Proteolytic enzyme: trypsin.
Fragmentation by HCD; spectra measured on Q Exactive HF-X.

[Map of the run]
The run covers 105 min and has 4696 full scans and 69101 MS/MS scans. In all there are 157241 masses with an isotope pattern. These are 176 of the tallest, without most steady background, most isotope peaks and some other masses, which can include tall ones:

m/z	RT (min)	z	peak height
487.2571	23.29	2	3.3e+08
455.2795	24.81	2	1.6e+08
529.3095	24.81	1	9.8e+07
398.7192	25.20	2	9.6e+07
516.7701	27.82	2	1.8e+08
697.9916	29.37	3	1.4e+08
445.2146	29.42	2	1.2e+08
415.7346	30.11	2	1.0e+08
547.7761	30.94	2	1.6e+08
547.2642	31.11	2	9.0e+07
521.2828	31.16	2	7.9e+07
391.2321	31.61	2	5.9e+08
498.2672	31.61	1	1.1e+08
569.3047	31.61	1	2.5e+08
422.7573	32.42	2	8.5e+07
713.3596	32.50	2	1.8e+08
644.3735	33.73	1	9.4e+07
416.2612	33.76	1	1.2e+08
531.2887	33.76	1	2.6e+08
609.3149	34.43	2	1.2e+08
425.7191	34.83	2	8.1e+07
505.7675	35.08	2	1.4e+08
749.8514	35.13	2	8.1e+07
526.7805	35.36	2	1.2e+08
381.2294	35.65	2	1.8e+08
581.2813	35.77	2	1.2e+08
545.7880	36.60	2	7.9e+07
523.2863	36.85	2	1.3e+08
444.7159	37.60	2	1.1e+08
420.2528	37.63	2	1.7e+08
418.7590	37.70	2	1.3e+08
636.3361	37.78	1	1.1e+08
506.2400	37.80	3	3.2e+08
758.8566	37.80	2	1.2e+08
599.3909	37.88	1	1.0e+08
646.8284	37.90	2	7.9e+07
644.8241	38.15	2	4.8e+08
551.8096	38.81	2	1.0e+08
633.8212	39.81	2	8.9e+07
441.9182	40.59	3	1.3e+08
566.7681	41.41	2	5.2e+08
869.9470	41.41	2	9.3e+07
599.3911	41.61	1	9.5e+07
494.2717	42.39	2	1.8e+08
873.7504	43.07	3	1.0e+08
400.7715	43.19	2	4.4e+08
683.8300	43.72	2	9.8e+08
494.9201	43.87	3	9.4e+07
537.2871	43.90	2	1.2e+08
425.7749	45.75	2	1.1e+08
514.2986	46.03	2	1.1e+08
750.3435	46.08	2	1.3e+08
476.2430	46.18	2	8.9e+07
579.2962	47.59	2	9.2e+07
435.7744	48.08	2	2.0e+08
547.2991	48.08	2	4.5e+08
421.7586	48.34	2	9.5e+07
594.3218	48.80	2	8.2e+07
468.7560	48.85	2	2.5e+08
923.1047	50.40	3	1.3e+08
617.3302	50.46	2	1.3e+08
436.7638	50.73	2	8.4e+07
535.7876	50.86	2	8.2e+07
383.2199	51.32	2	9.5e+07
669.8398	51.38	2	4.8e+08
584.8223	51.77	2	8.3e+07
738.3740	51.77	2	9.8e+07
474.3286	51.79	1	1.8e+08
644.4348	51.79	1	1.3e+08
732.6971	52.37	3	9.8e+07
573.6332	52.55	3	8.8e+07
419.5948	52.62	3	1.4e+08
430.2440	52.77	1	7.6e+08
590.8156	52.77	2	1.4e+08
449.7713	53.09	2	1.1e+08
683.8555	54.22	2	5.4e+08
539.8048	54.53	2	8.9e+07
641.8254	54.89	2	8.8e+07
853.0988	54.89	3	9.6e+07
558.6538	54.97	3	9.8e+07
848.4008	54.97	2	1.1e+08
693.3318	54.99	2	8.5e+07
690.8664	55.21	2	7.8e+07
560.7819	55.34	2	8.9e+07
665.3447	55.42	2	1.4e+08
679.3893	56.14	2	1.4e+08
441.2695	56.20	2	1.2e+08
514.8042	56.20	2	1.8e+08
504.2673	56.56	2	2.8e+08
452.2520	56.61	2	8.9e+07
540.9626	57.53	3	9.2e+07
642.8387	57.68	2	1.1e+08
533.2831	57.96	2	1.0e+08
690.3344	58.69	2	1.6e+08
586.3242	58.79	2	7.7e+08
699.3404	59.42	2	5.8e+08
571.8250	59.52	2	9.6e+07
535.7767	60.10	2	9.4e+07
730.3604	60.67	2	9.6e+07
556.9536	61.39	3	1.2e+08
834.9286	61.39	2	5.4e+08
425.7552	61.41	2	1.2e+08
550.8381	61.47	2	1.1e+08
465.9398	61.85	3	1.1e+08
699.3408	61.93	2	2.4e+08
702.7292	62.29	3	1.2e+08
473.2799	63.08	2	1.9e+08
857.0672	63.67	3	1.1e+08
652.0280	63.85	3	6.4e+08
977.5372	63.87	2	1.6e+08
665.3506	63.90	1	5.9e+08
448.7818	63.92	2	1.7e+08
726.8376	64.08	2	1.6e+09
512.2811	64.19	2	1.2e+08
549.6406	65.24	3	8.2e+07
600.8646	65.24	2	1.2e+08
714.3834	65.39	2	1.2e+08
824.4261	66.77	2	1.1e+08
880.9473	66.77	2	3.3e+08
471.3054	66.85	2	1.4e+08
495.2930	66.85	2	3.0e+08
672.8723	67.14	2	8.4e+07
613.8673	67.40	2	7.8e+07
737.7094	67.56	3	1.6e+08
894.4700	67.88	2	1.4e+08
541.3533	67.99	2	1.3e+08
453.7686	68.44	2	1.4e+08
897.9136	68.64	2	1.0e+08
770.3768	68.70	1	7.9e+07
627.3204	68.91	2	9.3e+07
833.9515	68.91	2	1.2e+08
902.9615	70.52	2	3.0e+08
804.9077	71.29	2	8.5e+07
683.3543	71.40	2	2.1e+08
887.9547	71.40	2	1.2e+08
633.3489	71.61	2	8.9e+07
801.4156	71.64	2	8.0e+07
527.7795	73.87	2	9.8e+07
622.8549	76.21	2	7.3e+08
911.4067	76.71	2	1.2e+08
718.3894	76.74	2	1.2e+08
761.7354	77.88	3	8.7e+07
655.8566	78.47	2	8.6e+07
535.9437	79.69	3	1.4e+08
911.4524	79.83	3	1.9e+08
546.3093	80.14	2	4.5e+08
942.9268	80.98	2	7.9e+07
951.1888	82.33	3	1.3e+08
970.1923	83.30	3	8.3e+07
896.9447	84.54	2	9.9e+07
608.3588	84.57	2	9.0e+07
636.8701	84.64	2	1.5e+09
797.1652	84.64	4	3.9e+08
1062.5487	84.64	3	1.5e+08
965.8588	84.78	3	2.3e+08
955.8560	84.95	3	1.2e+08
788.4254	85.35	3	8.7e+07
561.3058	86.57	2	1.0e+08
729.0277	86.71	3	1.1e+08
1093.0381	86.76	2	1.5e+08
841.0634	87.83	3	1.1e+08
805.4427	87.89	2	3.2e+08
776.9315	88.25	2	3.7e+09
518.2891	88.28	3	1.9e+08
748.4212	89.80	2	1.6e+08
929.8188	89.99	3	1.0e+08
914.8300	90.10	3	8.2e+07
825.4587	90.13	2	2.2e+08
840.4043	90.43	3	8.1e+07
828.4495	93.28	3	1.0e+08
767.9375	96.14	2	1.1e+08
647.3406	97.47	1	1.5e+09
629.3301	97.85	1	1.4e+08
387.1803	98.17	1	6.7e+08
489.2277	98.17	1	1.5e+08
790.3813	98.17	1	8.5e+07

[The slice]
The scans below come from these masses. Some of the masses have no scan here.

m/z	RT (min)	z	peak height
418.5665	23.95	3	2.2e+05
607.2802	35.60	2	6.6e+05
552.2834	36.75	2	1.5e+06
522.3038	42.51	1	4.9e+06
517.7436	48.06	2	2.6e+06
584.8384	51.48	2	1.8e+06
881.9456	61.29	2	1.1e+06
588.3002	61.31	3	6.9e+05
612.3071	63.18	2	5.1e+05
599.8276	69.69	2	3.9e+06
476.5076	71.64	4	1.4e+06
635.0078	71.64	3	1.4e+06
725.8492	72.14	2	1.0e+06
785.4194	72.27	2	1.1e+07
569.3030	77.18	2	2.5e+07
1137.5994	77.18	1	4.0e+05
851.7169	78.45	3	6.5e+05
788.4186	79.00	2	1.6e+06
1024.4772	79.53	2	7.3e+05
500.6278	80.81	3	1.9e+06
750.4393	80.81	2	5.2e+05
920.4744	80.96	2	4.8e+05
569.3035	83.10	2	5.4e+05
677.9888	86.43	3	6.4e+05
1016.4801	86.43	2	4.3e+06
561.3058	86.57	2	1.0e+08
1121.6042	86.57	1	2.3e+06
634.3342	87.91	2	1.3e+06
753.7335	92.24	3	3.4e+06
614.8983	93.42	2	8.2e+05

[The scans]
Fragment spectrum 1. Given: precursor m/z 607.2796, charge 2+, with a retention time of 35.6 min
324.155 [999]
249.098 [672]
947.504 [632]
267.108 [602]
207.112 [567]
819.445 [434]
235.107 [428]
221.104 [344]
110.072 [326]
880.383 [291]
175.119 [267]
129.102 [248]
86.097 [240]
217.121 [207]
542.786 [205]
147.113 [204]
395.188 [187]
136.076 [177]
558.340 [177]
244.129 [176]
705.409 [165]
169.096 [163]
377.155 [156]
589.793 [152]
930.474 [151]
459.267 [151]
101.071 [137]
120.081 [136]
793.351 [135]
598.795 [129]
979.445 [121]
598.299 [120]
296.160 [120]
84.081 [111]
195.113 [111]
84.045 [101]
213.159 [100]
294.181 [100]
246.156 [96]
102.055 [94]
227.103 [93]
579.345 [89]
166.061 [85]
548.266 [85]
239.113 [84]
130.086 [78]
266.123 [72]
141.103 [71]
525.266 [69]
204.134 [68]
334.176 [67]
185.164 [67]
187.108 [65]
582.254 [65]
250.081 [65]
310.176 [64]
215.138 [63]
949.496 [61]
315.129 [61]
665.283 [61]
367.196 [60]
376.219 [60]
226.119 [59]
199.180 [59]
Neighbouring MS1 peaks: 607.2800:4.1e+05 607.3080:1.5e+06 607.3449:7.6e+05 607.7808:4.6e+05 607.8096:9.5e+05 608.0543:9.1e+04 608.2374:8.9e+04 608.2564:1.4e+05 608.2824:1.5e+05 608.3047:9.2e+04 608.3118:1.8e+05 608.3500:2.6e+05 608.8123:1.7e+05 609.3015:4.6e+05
Best hit: not identified

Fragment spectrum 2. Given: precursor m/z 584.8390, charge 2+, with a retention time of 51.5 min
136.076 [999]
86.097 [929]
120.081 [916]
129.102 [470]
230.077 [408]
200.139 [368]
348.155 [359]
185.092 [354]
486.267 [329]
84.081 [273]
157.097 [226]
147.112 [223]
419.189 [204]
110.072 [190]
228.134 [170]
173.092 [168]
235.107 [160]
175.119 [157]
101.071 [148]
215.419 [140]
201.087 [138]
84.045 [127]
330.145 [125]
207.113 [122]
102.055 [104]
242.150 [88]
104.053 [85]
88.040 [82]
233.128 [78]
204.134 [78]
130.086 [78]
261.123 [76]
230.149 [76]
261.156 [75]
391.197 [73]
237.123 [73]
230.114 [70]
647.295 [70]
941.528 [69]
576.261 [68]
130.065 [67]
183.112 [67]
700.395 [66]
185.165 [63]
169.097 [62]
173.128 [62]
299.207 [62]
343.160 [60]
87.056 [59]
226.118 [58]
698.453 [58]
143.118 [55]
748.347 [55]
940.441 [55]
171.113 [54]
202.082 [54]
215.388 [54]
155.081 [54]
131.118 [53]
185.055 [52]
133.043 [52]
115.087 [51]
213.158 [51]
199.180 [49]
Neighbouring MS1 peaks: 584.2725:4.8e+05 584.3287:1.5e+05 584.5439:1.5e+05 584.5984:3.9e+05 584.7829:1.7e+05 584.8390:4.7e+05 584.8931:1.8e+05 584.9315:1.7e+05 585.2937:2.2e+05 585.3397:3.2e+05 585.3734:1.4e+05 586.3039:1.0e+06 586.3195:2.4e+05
Best hit: NILQTIPQNK (99%)
Assigned peaks: 84.045 immonium Q-NH3 | 84.081 immonium K-NH3 | 86.097 immonium L/I | 87.056 a_1 | 101.071 immonium Q | 129.102 y_1-H2O | 130.086 y_1-NH3 | 147.112 y_1 | 200.139 a_2 | 228.134 b_2 | 261.156 y_2 | 486.267 y_4 | 700.395 y_6

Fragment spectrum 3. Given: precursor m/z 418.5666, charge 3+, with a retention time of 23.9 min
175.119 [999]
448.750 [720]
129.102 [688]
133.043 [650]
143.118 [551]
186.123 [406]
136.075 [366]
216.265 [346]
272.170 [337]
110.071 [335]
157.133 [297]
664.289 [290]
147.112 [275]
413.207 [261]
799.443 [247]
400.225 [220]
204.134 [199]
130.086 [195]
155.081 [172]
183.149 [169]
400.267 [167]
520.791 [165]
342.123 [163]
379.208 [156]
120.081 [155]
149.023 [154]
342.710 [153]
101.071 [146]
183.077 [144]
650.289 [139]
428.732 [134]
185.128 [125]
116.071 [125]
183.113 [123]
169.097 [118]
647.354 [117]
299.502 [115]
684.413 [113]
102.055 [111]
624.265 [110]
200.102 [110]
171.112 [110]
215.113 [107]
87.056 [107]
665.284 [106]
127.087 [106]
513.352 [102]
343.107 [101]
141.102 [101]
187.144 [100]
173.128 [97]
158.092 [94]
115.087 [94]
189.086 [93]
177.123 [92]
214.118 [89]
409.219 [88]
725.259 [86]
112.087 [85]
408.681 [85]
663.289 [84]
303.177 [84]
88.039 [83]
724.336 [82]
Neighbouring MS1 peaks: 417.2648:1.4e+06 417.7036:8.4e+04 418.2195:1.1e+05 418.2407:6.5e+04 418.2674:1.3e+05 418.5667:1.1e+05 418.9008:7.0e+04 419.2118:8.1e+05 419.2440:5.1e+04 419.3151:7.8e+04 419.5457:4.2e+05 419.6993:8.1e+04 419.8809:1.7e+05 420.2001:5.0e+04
Best hit: NVALAGHLHHGK (90%)
Assigned peaks: 87.056 a_1 | 110.071 immonium H | 129.102 y_1-H2O | 130.086 y_1-NH3 | 147.112 y_1 | 186.123 a_2 | 204.134 y_2 | 214.118 b_2 | 428.732 y_8^2 | 520.791 y_10^2

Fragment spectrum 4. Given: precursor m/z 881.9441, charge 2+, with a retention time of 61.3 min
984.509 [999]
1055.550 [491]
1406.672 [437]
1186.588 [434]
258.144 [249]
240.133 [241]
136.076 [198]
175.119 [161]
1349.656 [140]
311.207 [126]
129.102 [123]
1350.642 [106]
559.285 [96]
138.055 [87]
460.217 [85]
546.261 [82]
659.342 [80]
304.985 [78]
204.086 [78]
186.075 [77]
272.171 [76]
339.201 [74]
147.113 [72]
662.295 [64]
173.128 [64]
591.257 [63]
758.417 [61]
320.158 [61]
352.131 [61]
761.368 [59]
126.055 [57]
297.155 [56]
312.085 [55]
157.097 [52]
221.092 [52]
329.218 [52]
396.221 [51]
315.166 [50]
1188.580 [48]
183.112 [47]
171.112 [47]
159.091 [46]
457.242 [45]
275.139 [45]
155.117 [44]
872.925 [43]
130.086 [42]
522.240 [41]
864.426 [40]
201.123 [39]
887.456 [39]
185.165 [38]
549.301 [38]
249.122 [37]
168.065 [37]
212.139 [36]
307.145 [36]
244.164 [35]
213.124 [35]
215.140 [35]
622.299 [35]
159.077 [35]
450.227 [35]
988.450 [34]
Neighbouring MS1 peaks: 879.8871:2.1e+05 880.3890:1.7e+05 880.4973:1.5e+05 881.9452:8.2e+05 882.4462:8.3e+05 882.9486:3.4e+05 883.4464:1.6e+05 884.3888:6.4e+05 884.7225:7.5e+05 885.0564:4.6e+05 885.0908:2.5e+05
Best hit: VGTVGYMAPEVIQNER (99%)
Assigned peaks: 129.102 a_2 | 136.076 immonium Y | 157.097 b_2 | 159.077 GT internal | 173.128 TV-CO internal | 175.119 y_1 | 183.112 TV-H2O internal | 201.123 TV internal | 221.092 GY internal | 240.133 b_3-H2O | 258.144 b_3 | 315.166 GTVG internal | 320.158 VGY internal | 339.201 b_4-H2O | 352.131 GYM internal | 396.221 b_5-H2O | 546.261 y_4 | 559.285 b_6-H2O | 659.342 y_5 | 758.417 y_6 | 761.368 b_8-H2O | 887.456 y_7 | 984.509 y_8 | 1055.550 y_9 | 1186.588 y_10 | 1349.656 y_11 | 1406.672 y_12

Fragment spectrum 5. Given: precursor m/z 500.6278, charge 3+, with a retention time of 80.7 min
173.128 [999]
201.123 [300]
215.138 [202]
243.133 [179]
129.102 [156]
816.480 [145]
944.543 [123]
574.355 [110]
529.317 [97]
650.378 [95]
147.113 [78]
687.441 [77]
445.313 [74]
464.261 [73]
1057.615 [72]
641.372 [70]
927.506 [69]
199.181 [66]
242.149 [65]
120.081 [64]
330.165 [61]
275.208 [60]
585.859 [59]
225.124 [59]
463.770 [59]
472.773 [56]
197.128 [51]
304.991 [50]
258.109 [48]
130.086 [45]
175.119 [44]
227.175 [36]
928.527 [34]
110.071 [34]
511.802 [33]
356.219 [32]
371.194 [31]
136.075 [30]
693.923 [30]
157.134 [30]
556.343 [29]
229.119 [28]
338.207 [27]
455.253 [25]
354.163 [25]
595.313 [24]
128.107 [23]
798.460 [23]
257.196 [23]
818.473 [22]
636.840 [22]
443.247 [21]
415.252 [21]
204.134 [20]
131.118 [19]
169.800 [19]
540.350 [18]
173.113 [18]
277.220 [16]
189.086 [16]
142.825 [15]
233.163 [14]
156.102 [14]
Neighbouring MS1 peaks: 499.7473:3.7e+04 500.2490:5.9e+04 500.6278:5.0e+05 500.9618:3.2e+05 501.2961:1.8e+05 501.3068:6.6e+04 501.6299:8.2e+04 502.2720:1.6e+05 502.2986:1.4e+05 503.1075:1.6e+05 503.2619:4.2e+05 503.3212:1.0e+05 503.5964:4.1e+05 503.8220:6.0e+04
Best hit: SLELLQEIEGLKK (99%)
Assigned peaks: 129.102 y_1-H2O | 130.086 y_1-NH3 | 147.113 y_1 | 173.128 a_2 | 199.181 LL-CO internal | 201.123 b_2 | 215.138 LE-CO internal | 225.124 LE-H2O internal | 227.175 LL internal | 242.149 LQ internal | 243.133 LE internal | 257.196 y_2-H2O | 258.109 QE internal | 275.208 y_2 | 330.165 b_3 | 338.207 LEL-H2O internal | 356.219 LEL internal | 371.194 LQE internal | 415.252 a_4 | 443.247 b_4 | 445.313 y_4 | 463.770 y_8-H2O^2 | 464.261 y_8-NH3^2 | 472.773 y_8^2 | 529.317 y_9^2 | 574.355 y_5 | 585.859 y_10^2 | 641.372 y_11-H2O^2 | 650.378 y_11^2 | 687.441 y_6 | 798.460 y_7-H2O | 816.480 y_7 | 927.506 y_8-NH3 | 944.543 y_8 | 1057.615 y_9

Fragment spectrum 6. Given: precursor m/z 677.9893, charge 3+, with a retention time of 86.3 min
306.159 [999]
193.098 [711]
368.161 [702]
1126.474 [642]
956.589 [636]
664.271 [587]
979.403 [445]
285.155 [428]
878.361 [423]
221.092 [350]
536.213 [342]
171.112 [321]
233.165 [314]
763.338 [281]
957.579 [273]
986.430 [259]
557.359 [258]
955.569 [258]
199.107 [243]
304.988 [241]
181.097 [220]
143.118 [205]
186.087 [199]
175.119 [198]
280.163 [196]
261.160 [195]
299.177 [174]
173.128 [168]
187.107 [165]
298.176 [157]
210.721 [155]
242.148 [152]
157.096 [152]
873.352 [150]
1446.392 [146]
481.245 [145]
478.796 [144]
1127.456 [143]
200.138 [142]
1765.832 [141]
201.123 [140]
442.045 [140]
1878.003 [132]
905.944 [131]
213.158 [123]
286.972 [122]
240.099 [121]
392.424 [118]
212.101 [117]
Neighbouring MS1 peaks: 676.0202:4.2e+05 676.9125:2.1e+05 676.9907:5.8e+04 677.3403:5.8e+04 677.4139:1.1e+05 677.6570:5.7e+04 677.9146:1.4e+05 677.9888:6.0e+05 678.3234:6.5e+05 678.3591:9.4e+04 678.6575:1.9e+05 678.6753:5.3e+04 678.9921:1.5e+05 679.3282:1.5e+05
Best hit: GYFIQPTVFTDVQDDMR (99%)
Assigned peaks: 171.112 PT-CO internal | 173.128 TV-CO internal | 175.119 y_1 | 181.097 PT-H2O internal | 193.098 a_2 | 199.107 PT internal | 201.123 TV internal | 221.092 b_2 | 233.165 FI-CO internal | 242.148 IQ internal | 261.160 FI internal | 280.163 PTV-H2O internal | 298.176 PTV internal | 306.159 y_2 | 368.161 b_3 | 481.245 b_4 | 536.213 y_4 | 664.271 y_5 | 763.338 y_6 | 878.361 y_7 | 979.403 y_8 | 1126.474 y_9

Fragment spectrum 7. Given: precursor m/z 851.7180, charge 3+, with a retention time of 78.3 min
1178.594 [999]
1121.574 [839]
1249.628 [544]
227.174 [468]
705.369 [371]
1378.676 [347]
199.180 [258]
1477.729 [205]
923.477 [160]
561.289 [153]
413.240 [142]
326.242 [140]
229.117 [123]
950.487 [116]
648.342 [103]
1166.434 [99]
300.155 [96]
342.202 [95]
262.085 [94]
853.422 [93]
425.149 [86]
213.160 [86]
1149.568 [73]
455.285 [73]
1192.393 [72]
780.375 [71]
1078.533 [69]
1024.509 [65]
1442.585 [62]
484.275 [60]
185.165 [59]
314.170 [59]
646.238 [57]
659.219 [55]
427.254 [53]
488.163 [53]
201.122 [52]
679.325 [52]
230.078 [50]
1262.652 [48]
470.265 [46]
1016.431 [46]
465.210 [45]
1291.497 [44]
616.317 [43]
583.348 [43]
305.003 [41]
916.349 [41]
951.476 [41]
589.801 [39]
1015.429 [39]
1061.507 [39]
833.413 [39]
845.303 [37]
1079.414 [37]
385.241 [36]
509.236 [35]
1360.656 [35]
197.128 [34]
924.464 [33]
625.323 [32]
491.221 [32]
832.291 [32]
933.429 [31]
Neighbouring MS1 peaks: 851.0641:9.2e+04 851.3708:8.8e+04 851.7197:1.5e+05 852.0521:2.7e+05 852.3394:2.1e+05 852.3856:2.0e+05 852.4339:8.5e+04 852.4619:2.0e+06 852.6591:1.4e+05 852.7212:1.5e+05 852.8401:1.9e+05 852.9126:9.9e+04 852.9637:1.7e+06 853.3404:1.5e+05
Best hit: no confident match

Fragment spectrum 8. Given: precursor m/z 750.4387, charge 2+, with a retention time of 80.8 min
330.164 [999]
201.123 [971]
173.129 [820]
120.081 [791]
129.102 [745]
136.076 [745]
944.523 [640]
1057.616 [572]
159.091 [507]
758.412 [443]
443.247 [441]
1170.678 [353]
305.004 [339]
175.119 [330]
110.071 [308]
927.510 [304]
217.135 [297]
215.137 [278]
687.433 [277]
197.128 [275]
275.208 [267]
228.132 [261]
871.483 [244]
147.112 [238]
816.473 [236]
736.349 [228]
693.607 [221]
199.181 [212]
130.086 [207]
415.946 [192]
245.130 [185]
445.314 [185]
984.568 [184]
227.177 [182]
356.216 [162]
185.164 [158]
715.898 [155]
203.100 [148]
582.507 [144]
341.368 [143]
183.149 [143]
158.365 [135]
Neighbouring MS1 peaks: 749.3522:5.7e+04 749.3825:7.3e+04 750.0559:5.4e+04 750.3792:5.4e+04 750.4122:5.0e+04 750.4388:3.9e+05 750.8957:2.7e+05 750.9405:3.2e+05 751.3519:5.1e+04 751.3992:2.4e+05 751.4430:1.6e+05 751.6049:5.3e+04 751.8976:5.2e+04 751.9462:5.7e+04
Same neutral mass as scan 5, at another charge and at about the same time. The peaks in common include scan 5's b_4, y_1, y_2, y_4, y_6, y_7, y_8 and y_9.
Best hit: SLELLQEIEGLKK (99%)
Assigned peaks: 129.102 y_1-H2O | 130.086 y_1-NH3 | 147.112 y_1 | 173.129 a_2 | 201.123 b_2 | 275.208 y_2 | 330.164 b_3 | 356.216 LEL internal | 443.247 b_4 | 445.314 y_4 | 687.433 y_6 | 816.473 y_7 | 927.510 y_8-NH3 | 944.523 y_8 | 1057.616 y_9

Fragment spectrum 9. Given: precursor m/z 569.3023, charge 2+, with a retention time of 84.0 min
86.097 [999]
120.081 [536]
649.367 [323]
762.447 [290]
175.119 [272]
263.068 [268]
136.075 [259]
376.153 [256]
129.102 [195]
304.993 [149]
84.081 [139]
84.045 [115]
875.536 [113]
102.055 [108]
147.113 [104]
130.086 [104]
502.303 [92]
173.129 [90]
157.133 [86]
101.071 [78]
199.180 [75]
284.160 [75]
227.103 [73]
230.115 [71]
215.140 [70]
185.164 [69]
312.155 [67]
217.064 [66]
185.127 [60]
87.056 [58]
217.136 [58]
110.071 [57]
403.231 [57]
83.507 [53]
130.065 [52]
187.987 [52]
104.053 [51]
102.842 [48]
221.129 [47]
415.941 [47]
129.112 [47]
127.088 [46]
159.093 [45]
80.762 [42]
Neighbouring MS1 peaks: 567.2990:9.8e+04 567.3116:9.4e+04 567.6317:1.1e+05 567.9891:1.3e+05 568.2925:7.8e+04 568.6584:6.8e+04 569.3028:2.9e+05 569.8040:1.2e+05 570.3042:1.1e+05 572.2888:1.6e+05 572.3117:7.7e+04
Best hit: M[Oxidation]DIIFVLDR (99%)
Assigned peaks: 86.097 immonium L/I | 104.053 immonium M | 120.081 immonium F | 175.119 y_1 | 263.068 b_2 | 312.155 b_3-CH4SO | 376.153 b_3 | 403.231 y_3 | 502.303 y_4 | 649.367 y_5 | 762.447 y_6 | 875.536 y_7

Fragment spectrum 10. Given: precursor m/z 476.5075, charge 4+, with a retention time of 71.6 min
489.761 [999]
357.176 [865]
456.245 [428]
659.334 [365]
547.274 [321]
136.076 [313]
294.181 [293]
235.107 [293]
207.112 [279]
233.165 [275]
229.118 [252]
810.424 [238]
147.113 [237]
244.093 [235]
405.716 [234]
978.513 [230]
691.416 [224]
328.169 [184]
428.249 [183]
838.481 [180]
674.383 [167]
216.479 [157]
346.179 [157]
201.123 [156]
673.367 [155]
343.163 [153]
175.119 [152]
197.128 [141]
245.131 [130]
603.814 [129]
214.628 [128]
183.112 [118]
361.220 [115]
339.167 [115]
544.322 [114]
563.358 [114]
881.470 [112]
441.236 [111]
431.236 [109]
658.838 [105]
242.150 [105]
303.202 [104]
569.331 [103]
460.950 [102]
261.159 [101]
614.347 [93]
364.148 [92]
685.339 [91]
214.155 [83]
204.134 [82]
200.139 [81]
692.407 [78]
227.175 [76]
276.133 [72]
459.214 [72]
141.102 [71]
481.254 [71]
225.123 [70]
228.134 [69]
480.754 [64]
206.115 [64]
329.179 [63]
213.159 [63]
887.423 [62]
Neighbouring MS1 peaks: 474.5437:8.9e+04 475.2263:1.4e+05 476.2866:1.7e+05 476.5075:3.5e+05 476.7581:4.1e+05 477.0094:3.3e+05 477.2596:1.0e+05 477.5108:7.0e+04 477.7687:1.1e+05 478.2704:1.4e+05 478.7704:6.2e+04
Best hit: LDQVLQIDPAHELHFK (99%)
Assigned peaks: 147.113 y_1 | 200.139 QV-CO internal | 201.123 a_2 | 213.159 VL internal | 214.155 LQ-CO internal | 228.134 QV internal | 229.118 b_2 | 242.150 LQ internal | 244.093 DQ internal | 294.181 y_2 | 329.179 a_3 | 339.167 b_3-H2O | 343.163 DQV internal | 357.176 b_3 | 405.716 y_6^2 | 428.249 a_4 | 431.236 y_3 | 441.236 y_7^2 | 456.245 b_4 | 480.754 y_8-H2O^2 | 481.254 y_8-H2O^2 M+1 | 489.761 y_8^2 | 544.322 y_4 | 547.274 y_9^2 | 569.331 b_5 | 603.814 y_10^2 | 658.838 y_11-H2O^2 | 659.334 y_11-NH3^2 | 673.367 y_5 | 685.339 PAHELH internal | 810.424 y_6 | 881.470 y_7 | 978.513 y_8

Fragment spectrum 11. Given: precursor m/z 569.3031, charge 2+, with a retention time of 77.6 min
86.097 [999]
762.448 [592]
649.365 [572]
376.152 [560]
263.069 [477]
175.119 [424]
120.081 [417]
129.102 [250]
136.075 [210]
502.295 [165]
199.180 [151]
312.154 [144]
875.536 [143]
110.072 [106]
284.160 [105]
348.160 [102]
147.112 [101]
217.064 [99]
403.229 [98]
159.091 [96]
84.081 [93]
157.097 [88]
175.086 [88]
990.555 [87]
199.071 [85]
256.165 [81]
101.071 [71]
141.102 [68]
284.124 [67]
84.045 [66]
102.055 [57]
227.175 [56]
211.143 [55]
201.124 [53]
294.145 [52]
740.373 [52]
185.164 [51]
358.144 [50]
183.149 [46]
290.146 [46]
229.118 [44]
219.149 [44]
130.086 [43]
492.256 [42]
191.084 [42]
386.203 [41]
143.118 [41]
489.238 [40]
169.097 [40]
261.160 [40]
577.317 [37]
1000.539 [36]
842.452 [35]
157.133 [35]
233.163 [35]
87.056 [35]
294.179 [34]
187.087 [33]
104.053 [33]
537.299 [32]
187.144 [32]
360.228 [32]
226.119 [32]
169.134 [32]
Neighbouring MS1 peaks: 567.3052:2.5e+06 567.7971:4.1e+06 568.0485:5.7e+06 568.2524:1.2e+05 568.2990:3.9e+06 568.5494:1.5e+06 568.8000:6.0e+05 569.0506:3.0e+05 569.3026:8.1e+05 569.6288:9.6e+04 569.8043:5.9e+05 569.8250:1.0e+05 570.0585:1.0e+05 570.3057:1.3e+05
Same precursor as scan 9, but 6 min earlier. Recurring here: that scan's b_2, b_3, y_1, y_3, y_4, y_5, y_6 and y_7.
Best hit: M[Oxidation]DIIFVLDR (99%)
Assigned peaks: 86.097 immonium L/I | 104.053 immonium M | 120.081 immonium F | 175.119 y_1 | 199.071 b_2-CH4SO | 199.180 II-CO internal | 201.124 DI-CO internal | 227.175 II internal | 229.118 DI internal | 233.163 IF-CO internal | 261.160 IF internal | 263.069 b_2 | 290.146 y_2 | 312.154 b_3-CH4SO | 348.160 a_3 | 358.144 b_3-H2O | 360.228 IFV internal | 376.152 b_3 | 386.203 y_3-NH3 | 403.229 y_3 | 489.238 b_4 | 502.295 y_4 | 537.299 precursor-CH4SO^2 | 649.365 y_5 | 762.448 y_6 | 875.536 y_7 | 990.555 y_8

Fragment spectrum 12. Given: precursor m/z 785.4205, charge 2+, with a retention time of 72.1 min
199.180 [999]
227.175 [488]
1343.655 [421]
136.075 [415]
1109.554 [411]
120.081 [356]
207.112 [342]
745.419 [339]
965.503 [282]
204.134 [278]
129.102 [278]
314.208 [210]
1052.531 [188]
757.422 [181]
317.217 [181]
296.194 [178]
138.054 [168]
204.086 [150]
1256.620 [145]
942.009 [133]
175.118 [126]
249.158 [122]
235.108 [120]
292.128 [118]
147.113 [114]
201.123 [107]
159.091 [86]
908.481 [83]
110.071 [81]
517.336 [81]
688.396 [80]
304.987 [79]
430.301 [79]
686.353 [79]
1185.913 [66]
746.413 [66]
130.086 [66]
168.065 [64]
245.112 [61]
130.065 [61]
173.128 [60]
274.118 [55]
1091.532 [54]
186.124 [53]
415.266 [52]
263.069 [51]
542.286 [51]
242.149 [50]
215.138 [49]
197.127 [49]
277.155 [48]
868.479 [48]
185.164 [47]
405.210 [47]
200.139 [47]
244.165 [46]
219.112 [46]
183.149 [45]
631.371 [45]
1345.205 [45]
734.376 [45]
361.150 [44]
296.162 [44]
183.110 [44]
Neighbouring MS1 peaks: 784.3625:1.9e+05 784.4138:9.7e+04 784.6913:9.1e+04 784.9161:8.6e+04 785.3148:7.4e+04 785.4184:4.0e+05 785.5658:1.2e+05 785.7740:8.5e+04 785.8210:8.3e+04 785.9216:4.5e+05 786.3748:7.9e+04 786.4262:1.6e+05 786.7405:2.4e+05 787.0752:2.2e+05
Best hit: IISFGSGYGGNSLLGK (99%)
Assigned peaks: 120.081 immonium F | 129.102 y_1-H2O | 130.086 y_1-NH3 | 136.075 immonium Y | 147.113 y_1 | 173.128 IS-CO internal | 183.110 IS-H2O internal | 186.124 y_2-H2O | 199.180 a_2 | 201.123 IS internal | 204.134 y_2 | 207.112 SF-CO internal | 227.175 b_2 | 235.108 SF internal | 274.118 SFG-H2O internal | 292.128 SFG internal | 296.194 b_3-H2O | 314.208 b_3 | 317.217 y_3 | 405.210 ISFG internal | 430.301 y_4 | 517.336 y_5 | 631.371 y_6 | 688.396 y_7 | 745.419 y_8 | 908.481 y_9 | 965.503 y_10 | 1052.531 y_11 | 1109.554 y_12 | 1256.620 y_13 | 1343.655 y_14

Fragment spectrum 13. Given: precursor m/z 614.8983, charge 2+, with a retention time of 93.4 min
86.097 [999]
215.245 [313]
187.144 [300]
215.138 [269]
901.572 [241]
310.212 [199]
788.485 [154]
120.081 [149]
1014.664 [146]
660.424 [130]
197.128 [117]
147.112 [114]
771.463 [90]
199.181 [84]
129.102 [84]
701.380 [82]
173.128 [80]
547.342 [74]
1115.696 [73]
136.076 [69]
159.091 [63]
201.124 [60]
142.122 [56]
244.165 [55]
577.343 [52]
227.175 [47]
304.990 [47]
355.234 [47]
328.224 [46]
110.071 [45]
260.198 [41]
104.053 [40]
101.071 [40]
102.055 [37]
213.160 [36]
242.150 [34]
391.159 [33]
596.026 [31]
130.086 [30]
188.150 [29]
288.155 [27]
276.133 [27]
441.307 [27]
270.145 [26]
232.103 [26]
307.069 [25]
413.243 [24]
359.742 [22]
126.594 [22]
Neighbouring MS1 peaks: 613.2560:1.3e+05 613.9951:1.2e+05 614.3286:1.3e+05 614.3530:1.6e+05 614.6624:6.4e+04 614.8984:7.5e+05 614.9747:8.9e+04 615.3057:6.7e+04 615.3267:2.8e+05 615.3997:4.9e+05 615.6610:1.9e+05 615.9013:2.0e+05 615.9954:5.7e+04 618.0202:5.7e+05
Best hit: ITILQLSSLLK (99%)
Assigned peaks: 86.097 immonium L/I | 101.071 immonium Q | 129.102 y_1-H2O | 130.086 y_1-NH3 | 147.112 y_1 | 173.128 LS-CO internal | 187.144 a_2 | 197.128 b_2-H2O | 199.181 IL-CO internal | 201.124 LS internal | 215.138 b_2 | 227.175 IL internal | 242.150 LQ internal | 260.198 y_2 | 270.145 LSS-H2O internal | 288.155 LSS internal | 310.212 b_3-H2O | 328.224 b_3 | 355.234 ILQ internal | 441.307 b_4 | 547.342 y_5 | 660.424 y_6 | 771.463 y_7-NH3 | 788.485 y_7 | 901.572 y_8 | 1014.664 y_9 | 1115.696 y_10

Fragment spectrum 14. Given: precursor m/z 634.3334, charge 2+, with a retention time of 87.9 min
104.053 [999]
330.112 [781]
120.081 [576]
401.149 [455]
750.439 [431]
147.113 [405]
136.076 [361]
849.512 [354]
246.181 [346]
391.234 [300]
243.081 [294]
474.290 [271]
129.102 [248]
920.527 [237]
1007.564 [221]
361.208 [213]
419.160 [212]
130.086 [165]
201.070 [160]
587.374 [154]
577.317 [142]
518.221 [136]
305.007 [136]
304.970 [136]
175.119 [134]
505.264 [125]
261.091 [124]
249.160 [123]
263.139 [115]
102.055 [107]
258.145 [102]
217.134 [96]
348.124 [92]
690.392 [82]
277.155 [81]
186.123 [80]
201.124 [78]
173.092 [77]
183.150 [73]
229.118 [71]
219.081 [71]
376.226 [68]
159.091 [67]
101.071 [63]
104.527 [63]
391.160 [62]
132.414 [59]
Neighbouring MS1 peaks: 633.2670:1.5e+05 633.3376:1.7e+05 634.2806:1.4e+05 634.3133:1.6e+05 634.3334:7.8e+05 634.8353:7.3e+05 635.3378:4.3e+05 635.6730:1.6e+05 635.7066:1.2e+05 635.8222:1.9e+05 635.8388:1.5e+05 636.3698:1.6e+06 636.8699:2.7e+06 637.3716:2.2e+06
Best hit: [Acetyl]-SMSAVYILDVK (99%)
Assigned peaks: 102.055 a_1 | 104.053 immonium M | 129.102 y_1-H2O | 130.086 y_1-NH3 | 136.076 immonium Y | 147.113 y_1 | 201.070 MS-H2O internal | 201.124 LD-CO internal | 219.081 MS internal | 229.118 LD internal | 243.081 b_2-H2O | 246.181 y_2 | 249.160 YI-CO internal | 258.145 SAV internal | 261.091 b_2 | 263.139 VY internal | 277.155 YI internal | 330.112 b_3-H2O | 348.124 b_3 | 361.208 y_3 | 376.226 VYI internal | 401.149 b_4-H2O | 419.160 b_4 | 474.290 y_4 | 505.264 YILD internal | 518.221 b_5 | 587.374 y_5 | 750.439 y_6 | 849.512 y_7 | 1007.564 y_9

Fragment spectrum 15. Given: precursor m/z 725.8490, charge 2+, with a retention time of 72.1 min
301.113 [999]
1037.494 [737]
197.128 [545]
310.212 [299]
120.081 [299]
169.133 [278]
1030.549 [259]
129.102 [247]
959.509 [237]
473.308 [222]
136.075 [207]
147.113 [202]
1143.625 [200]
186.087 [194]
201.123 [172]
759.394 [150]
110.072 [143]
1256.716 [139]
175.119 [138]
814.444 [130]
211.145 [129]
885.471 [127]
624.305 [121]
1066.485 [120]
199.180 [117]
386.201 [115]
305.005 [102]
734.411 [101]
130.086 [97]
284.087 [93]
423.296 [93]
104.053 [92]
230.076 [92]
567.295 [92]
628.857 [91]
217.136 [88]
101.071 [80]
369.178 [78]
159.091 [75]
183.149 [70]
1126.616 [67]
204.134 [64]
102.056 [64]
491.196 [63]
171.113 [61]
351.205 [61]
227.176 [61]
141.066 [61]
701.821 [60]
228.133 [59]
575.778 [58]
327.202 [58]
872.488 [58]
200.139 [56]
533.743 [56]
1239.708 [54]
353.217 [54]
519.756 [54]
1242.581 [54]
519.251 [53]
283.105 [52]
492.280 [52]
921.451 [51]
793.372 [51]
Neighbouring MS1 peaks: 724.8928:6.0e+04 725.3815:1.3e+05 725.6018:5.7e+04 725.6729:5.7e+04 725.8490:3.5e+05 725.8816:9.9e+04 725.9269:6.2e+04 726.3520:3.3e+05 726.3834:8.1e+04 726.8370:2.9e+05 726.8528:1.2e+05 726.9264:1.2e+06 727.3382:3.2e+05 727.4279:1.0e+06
Best hit: ANDIPFMDAESLK (85%)
Assigned peaks: 102.056 immonium E | 104.053 immonium M | 120.081 immonium F | 129.102 y_1-H2O | 130.086 y_1-NH3 | 147.113 y_1 | 186.087 b_2 | 283.105 b_3-H2O | 284.087 b_3-NH3 | 301.113 b_3 | 491.196 PFMD internal | 519.251 y_9^2 | 519.756 y_9^2 M+1 | 624.305 y_11-H2O^2 | 793.372 y_7 | 1037.494 y_9

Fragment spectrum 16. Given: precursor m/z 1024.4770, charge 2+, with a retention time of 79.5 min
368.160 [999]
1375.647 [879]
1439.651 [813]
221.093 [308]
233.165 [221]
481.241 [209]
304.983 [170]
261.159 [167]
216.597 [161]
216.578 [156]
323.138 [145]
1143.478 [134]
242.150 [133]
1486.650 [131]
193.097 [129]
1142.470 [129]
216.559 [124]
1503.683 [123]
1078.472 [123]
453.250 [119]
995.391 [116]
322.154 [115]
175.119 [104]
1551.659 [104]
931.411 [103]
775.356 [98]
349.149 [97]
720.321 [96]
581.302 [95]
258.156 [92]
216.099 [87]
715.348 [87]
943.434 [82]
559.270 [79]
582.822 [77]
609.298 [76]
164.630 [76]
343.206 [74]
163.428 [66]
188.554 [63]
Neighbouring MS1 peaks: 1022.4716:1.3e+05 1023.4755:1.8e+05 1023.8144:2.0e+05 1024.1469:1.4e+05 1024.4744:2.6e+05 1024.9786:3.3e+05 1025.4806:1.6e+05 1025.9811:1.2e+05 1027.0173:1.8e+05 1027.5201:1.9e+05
Against scan 6, this peptide measures about 15.99 Da heavier. The peaks in common include that scan's b_2, b_3, b_4 and y_1. Moved by the same mass: that scan's y_2 to 322.154, y_8 to 995.391, y_9 to 1142.470.
Best hit: GYFIQPTVFTDVQDDM[Oxidation]R (99%)
Assigned peaks: 175.119 y_1 | 193.097 a_2 | 221.093 b_2 | 233.165 FI-CO internal | 242.150 IQ internal | 258.156 y_2-CH4SO | 261.159 FI internal | 322.154 y_2 | 368.160 b_3 | 453.250 a_4 | 481.241 b_4 | 581.302 a_5 | 609.298 b_5 | 720.321 y_12^2 | 775.356 y_13-H2O^2 | 931.411 y_8-CH4SO | 995.391 y_8 | 1078.472 y_9-CH4SO | 1142.470 y_9 | 1143.478 y_9 M+1 | 1375.647 y_12-CH4SO | 1439.651 y_12

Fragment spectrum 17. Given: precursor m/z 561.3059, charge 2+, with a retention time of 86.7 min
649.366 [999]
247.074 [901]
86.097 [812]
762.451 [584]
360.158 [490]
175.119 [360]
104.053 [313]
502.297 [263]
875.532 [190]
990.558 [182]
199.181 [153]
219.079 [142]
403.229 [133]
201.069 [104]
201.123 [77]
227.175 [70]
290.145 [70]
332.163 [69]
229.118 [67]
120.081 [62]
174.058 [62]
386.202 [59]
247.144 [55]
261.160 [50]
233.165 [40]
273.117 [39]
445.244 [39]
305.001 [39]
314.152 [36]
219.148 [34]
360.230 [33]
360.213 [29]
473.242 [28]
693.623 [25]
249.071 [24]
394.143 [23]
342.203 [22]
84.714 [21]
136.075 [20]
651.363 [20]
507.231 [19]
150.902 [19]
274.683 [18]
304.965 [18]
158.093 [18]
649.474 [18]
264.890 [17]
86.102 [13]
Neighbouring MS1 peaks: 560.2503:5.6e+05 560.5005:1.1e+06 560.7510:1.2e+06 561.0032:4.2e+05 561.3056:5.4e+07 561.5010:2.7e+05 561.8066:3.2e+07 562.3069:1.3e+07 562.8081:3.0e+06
Against scan 9, the neutral mass is about 15.99 Da lighter. Shared peaks include that scan's y_1, y_3, y_4, y_5, y_6 and y_7. Moved by the same mass: scan 9's b_2 to 247.074, b_3 to 360.158.
Best hit: MDIIFVLDR (99%)
Assigned peaks: 86.097 immonium L/I | 104.053 immonium M | 120.081 immonium F | 158.093 y_1-NH3 | 175.119 y_1 | 199.181 II-CO internal | 201.123 DI-CO internal | 219.079 a_2 | 219.148 FV-CO internal | 227.175 II internal | 229.118 DI internal | 233.165 IF-CO internal | 247.074 b_2 | 247.144 FV internal | 261.160 IF internal | 273.117 y_2-NH3 | 290.145 y_2 | 332.163 a_3 | 342.203 DII internal | 360.158 b_3 | 360.230 IFV internal | 386.202 y_3-NH3 | 403.229 y_3 | 445.244 a_4 | 473.242 b_4 | 502.297 y_4 | 649.366 y_5 | 762.451 y_6 | 875.532 y_7 | 990.558 y_8

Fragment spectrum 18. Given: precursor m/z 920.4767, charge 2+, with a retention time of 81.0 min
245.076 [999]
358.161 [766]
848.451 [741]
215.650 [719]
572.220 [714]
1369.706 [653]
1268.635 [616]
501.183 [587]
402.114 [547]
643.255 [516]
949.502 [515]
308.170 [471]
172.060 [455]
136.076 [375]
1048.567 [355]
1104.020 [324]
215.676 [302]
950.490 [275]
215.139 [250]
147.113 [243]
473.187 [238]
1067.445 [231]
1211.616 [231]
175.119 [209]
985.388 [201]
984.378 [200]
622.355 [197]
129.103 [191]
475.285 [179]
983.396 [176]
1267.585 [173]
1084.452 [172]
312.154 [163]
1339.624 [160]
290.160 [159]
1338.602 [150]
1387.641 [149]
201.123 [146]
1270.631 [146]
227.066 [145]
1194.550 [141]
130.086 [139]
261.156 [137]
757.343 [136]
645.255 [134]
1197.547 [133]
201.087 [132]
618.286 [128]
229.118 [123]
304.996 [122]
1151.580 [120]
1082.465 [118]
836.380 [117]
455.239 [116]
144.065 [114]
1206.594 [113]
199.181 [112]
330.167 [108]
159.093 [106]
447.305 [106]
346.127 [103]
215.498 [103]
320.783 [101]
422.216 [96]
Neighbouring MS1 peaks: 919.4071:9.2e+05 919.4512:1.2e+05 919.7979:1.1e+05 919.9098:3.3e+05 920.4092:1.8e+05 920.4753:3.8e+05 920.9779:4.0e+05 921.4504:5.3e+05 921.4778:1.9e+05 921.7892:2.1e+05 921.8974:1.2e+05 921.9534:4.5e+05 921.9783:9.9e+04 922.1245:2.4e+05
Best hit: EDILTGYVTPEFTLNK (99%)
Assigned peaks: 129.103 y_1-H2O | 130.086 y_1-NH3 | 136.076 immonium Y | 147.113 y_1 | 227.066 b_2-H2O | 245.076 b_2 | 261.156 y_2 | 330.167 a_3 | 358.161 b_3 | 475.285 y_4 | 622.355 y_5 | 848.451 y_7 | 949.502 y_8 | 1048.567 y_9 | 1369.706 y_12

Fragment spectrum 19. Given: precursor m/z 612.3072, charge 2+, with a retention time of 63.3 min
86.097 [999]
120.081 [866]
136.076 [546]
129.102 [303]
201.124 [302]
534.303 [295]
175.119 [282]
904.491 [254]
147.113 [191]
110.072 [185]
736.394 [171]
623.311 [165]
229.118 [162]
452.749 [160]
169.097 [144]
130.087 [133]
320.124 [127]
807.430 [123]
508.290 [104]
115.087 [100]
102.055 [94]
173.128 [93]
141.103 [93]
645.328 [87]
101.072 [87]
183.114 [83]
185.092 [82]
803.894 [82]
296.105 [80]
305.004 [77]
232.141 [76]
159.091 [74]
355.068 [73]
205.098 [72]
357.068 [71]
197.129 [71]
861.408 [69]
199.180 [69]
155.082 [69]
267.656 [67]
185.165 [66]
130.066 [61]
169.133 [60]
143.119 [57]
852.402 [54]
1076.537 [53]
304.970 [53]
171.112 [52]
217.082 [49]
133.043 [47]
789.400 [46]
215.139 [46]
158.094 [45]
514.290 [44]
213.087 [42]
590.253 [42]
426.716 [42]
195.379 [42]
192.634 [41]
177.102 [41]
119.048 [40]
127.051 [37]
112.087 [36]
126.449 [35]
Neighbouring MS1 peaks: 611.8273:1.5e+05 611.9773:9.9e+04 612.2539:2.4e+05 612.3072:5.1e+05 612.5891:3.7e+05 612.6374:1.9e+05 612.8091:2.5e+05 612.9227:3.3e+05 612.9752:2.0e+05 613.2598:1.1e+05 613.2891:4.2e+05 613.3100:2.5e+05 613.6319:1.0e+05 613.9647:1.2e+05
Best hit: FGDPAIDYIGR (99%)
Assigned peaks: 86.097 immonium L/I | 112.087 immonium R-NH3 | 120.081 immonium F | 136.076 immonium Y | 141.103 PA-CO internal | 143.119 IG-CO internal | 158.094 y_1-NH3 | 169.097 PA internal | 171.112 IG internal | 175.119 y_1 | 177.102 a_2 | 185.092 DP-CO internal | 201.124 ID-CO internal | 205.098 b_2 | 213.087 DP internal | 229.118 ID internal | 232.141 y_2 | 320.124 b_3 | 452.749 y_8^2 | 508.290 y_4 | 623.311 y_5 | 736.394 y_6 | 807.430 y_7 | 904.491 y_8 | 1076.537 y_10

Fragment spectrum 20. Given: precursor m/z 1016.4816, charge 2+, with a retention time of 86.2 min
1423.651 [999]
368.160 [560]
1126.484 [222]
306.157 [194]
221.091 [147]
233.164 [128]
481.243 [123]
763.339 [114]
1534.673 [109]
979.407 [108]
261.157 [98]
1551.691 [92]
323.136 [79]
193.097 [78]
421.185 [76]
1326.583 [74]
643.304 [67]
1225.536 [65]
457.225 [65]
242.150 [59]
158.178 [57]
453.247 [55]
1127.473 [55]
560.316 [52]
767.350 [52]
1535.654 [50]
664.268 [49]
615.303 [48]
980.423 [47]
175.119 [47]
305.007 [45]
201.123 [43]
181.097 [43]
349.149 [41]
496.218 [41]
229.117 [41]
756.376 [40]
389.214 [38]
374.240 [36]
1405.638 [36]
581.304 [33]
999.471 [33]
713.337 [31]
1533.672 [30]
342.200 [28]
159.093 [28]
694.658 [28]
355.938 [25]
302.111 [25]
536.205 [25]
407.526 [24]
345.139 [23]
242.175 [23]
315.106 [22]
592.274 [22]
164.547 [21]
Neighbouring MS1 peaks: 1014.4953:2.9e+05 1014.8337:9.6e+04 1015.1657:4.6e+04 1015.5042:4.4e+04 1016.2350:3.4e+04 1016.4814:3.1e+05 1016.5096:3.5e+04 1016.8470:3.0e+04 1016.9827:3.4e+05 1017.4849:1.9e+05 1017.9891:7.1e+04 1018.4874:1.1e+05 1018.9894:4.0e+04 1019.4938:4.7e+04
Same neutral mass as scan 6, in a different charge state and at about the same time. The peaks in common include scan 6's b_4, y_1, y_2, y_4, y_5, y_6, y_8 and y_9.
Best hit: GYFIQPTVFTDVQDDMR (99%)
Assigned peaks: 175.119 y_1 | 193.097 a_2 | 201.123 TV internal | 221.091 b_2 | 233.164 FI-CO internal | 242.150 IQ internal | 261.157 FI internal | 306.157 y_2 | 368.160 b_3 | 389.214 FIQ internal | 421.185 y_3 | 453.247 a_4 | 481.243 b_4 | 536.205 y_4 | 592.274 b_5-NH3 | 664.268 y_5 | 763.339 y_6 | 767.350 y_13-H2O^2 | 979.407 y_8 | 1126.484 y_9 | 1225.536 y_10 | 1326.583 y_11 | 1405.638 y_12-H2O | 1423.651 y_12 | 1533.672 y_13-H2O | 1534.673 y_13-NH3 | 1551.691 y_13

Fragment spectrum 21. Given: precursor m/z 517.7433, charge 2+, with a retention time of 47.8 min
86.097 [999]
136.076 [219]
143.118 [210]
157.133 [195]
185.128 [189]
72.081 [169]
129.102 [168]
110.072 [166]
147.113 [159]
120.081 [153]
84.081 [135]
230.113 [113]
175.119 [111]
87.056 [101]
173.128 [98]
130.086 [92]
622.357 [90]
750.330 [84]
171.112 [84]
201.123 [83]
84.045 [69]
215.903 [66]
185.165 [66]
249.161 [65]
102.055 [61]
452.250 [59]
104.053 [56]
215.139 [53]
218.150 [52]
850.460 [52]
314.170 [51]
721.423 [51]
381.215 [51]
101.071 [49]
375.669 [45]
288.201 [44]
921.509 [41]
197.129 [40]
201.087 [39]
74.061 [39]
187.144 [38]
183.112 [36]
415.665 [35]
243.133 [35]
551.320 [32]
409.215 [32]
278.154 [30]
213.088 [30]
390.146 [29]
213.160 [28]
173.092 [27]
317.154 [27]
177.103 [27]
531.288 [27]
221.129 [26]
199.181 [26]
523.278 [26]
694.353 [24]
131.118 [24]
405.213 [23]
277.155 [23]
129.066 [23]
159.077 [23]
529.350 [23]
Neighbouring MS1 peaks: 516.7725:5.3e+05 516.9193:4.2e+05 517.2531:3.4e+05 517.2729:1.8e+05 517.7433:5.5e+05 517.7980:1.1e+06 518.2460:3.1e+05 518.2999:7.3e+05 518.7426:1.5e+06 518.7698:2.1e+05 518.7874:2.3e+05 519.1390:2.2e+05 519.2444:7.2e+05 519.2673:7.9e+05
Best hit: GLNPEDFDK (99%)
Assigned peaks: 84.045 immonium E-H2O | 84.081 immonium K-NH3 | 86.097 immonium L/I | 87.056 immonium N | 102.055 immonium E | 120.081 immonium F | 129.102 y_1-H2O | 130.086 y_1-NH3 | 143.118 a_2 | 147.113 y_1 | 171.112 b_2 | 375.669 y_6^2 | 750.330 y_6
Probably mixed in: LAEVAVAYAK (2+), giving 185.128 b_2 | 218.150 y_2 | 314.170 b_3 | 381.215 y_3 | 452.250 y_4 | 551.320 y_5 | 622.357 y_6 | 721.423 y_7 | 921.509 y_9

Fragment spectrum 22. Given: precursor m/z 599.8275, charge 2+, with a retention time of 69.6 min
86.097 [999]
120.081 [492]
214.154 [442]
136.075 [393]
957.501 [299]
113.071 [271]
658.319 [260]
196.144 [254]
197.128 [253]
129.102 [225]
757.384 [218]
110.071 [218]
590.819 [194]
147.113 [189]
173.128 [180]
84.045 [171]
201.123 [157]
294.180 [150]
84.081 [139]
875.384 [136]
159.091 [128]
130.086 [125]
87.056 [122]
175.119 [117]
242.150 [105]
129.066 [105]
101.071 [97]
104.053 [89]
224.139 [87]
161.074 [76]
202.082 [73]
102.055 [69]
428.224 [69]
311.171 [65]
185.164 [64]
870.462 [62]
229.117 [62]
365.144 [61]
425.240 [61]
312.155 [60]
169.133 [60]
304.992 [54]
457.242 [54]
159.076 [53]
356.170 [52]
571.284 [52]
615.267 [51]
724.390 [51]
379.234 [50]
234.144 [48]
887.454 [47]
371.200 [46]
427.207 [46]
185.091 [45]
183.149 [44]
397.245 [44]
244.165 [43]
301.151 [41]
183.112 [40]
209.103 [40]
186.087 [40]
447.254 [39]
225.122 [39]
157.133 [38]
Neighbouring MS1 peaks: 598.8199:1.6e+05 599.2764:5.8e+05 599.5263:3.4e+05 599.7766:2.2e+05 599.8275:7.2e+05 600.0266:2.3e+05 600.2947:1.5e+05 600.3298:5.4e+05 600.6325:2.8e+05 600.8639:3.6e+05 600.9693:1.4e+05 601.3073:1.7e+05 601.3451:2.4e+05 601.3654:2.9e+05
Best hit: QISLVSNYFK (99%)
Assigned peaks: 84.045 immonium Q-NH3 | 84.081 immonium K-NH3 | 86.097 immonium L/I | 87.056 immonium N | 101.071 a_1 | 120.081 immonium F | 129.102 y_1-H2O | 130.086 y_1-NH3 | 136.075 immonium Y | 147.113 y_1 | 173.128 IS-CO internal | 183.112 IS-H2O internal | 201.123 IS internal | 202.082 SN internal | 214.154 a_2 | 224.139 b_2-H2O | 225.122 b_2-NH3 | 242.150 b_2 | 294.180 y_2 | 301.151 VSN internal | 311.171 b_3-H2O | 312.155 b_3-NH3 | 365.144 SNY internal | 425.240 b_4-NH3 | 457.242 y_3 | 571.284 y_4 | 590.819 precursor-H2O^2 | 658.319 y_5 | 724.390 b_7-H2O | 757.384 y_6 | 870.462 y_7 | 887.454 b_8-H2O | 957.501 y_8

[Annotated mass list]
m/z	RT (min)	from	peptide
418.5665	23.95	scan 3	NVALAGHLHHGK
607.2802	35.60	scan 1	no label
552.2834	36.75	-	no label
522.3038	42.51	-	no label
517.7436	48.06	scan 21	GLNPEDFDK
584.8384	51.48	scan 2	NILQTIPQNK
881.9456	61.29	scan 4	VGTVGYMAPEVIQNER
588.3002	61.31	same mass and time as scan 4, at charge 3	VGTVGYMAPEVIQNER
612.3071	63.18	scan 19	FGDPAIDYIGR
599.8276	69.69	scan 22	QISLVSNYFK
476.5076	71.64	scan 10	LDQVLQIDPAHELHFK
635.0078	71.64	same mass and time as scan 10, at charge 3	LDQVLQIDPAHELHFK
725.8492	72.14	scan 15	ANDIPFMDAESLK
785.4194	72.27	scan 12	IISFGSGYGGNSLLGK
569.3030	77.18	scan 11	M[Oxidation]DIIFVLDR
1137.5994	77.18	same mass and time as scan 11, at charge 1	M[Oxidation]DIIFVLDR
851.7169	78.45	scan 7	no label
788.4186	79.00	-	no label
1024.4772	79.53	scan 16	GYFIQPTVFTDVQDDM[Oxidation]R
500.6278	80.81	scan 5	SLELLQEIEGLKK
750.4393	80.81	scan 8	SLELLQEIEGLKK
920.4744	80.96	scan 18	EDILTGYVTPEFTLNK
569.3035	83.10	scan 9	M[Oxidation]DIIFVLDR
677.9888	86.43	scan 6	GYFIQPTVFTDVQDDMR
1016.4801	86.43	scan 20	GYFIQPTVFTDVQDDMR
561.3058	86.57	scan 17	MDIIFVLDR
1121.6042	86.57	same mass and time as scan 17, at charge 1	MDIIFVLDR
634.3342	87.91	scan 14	[Acetyl]-SMSAVYILDVK
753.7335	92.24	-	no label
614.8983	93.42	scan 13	ITILQLSSLLK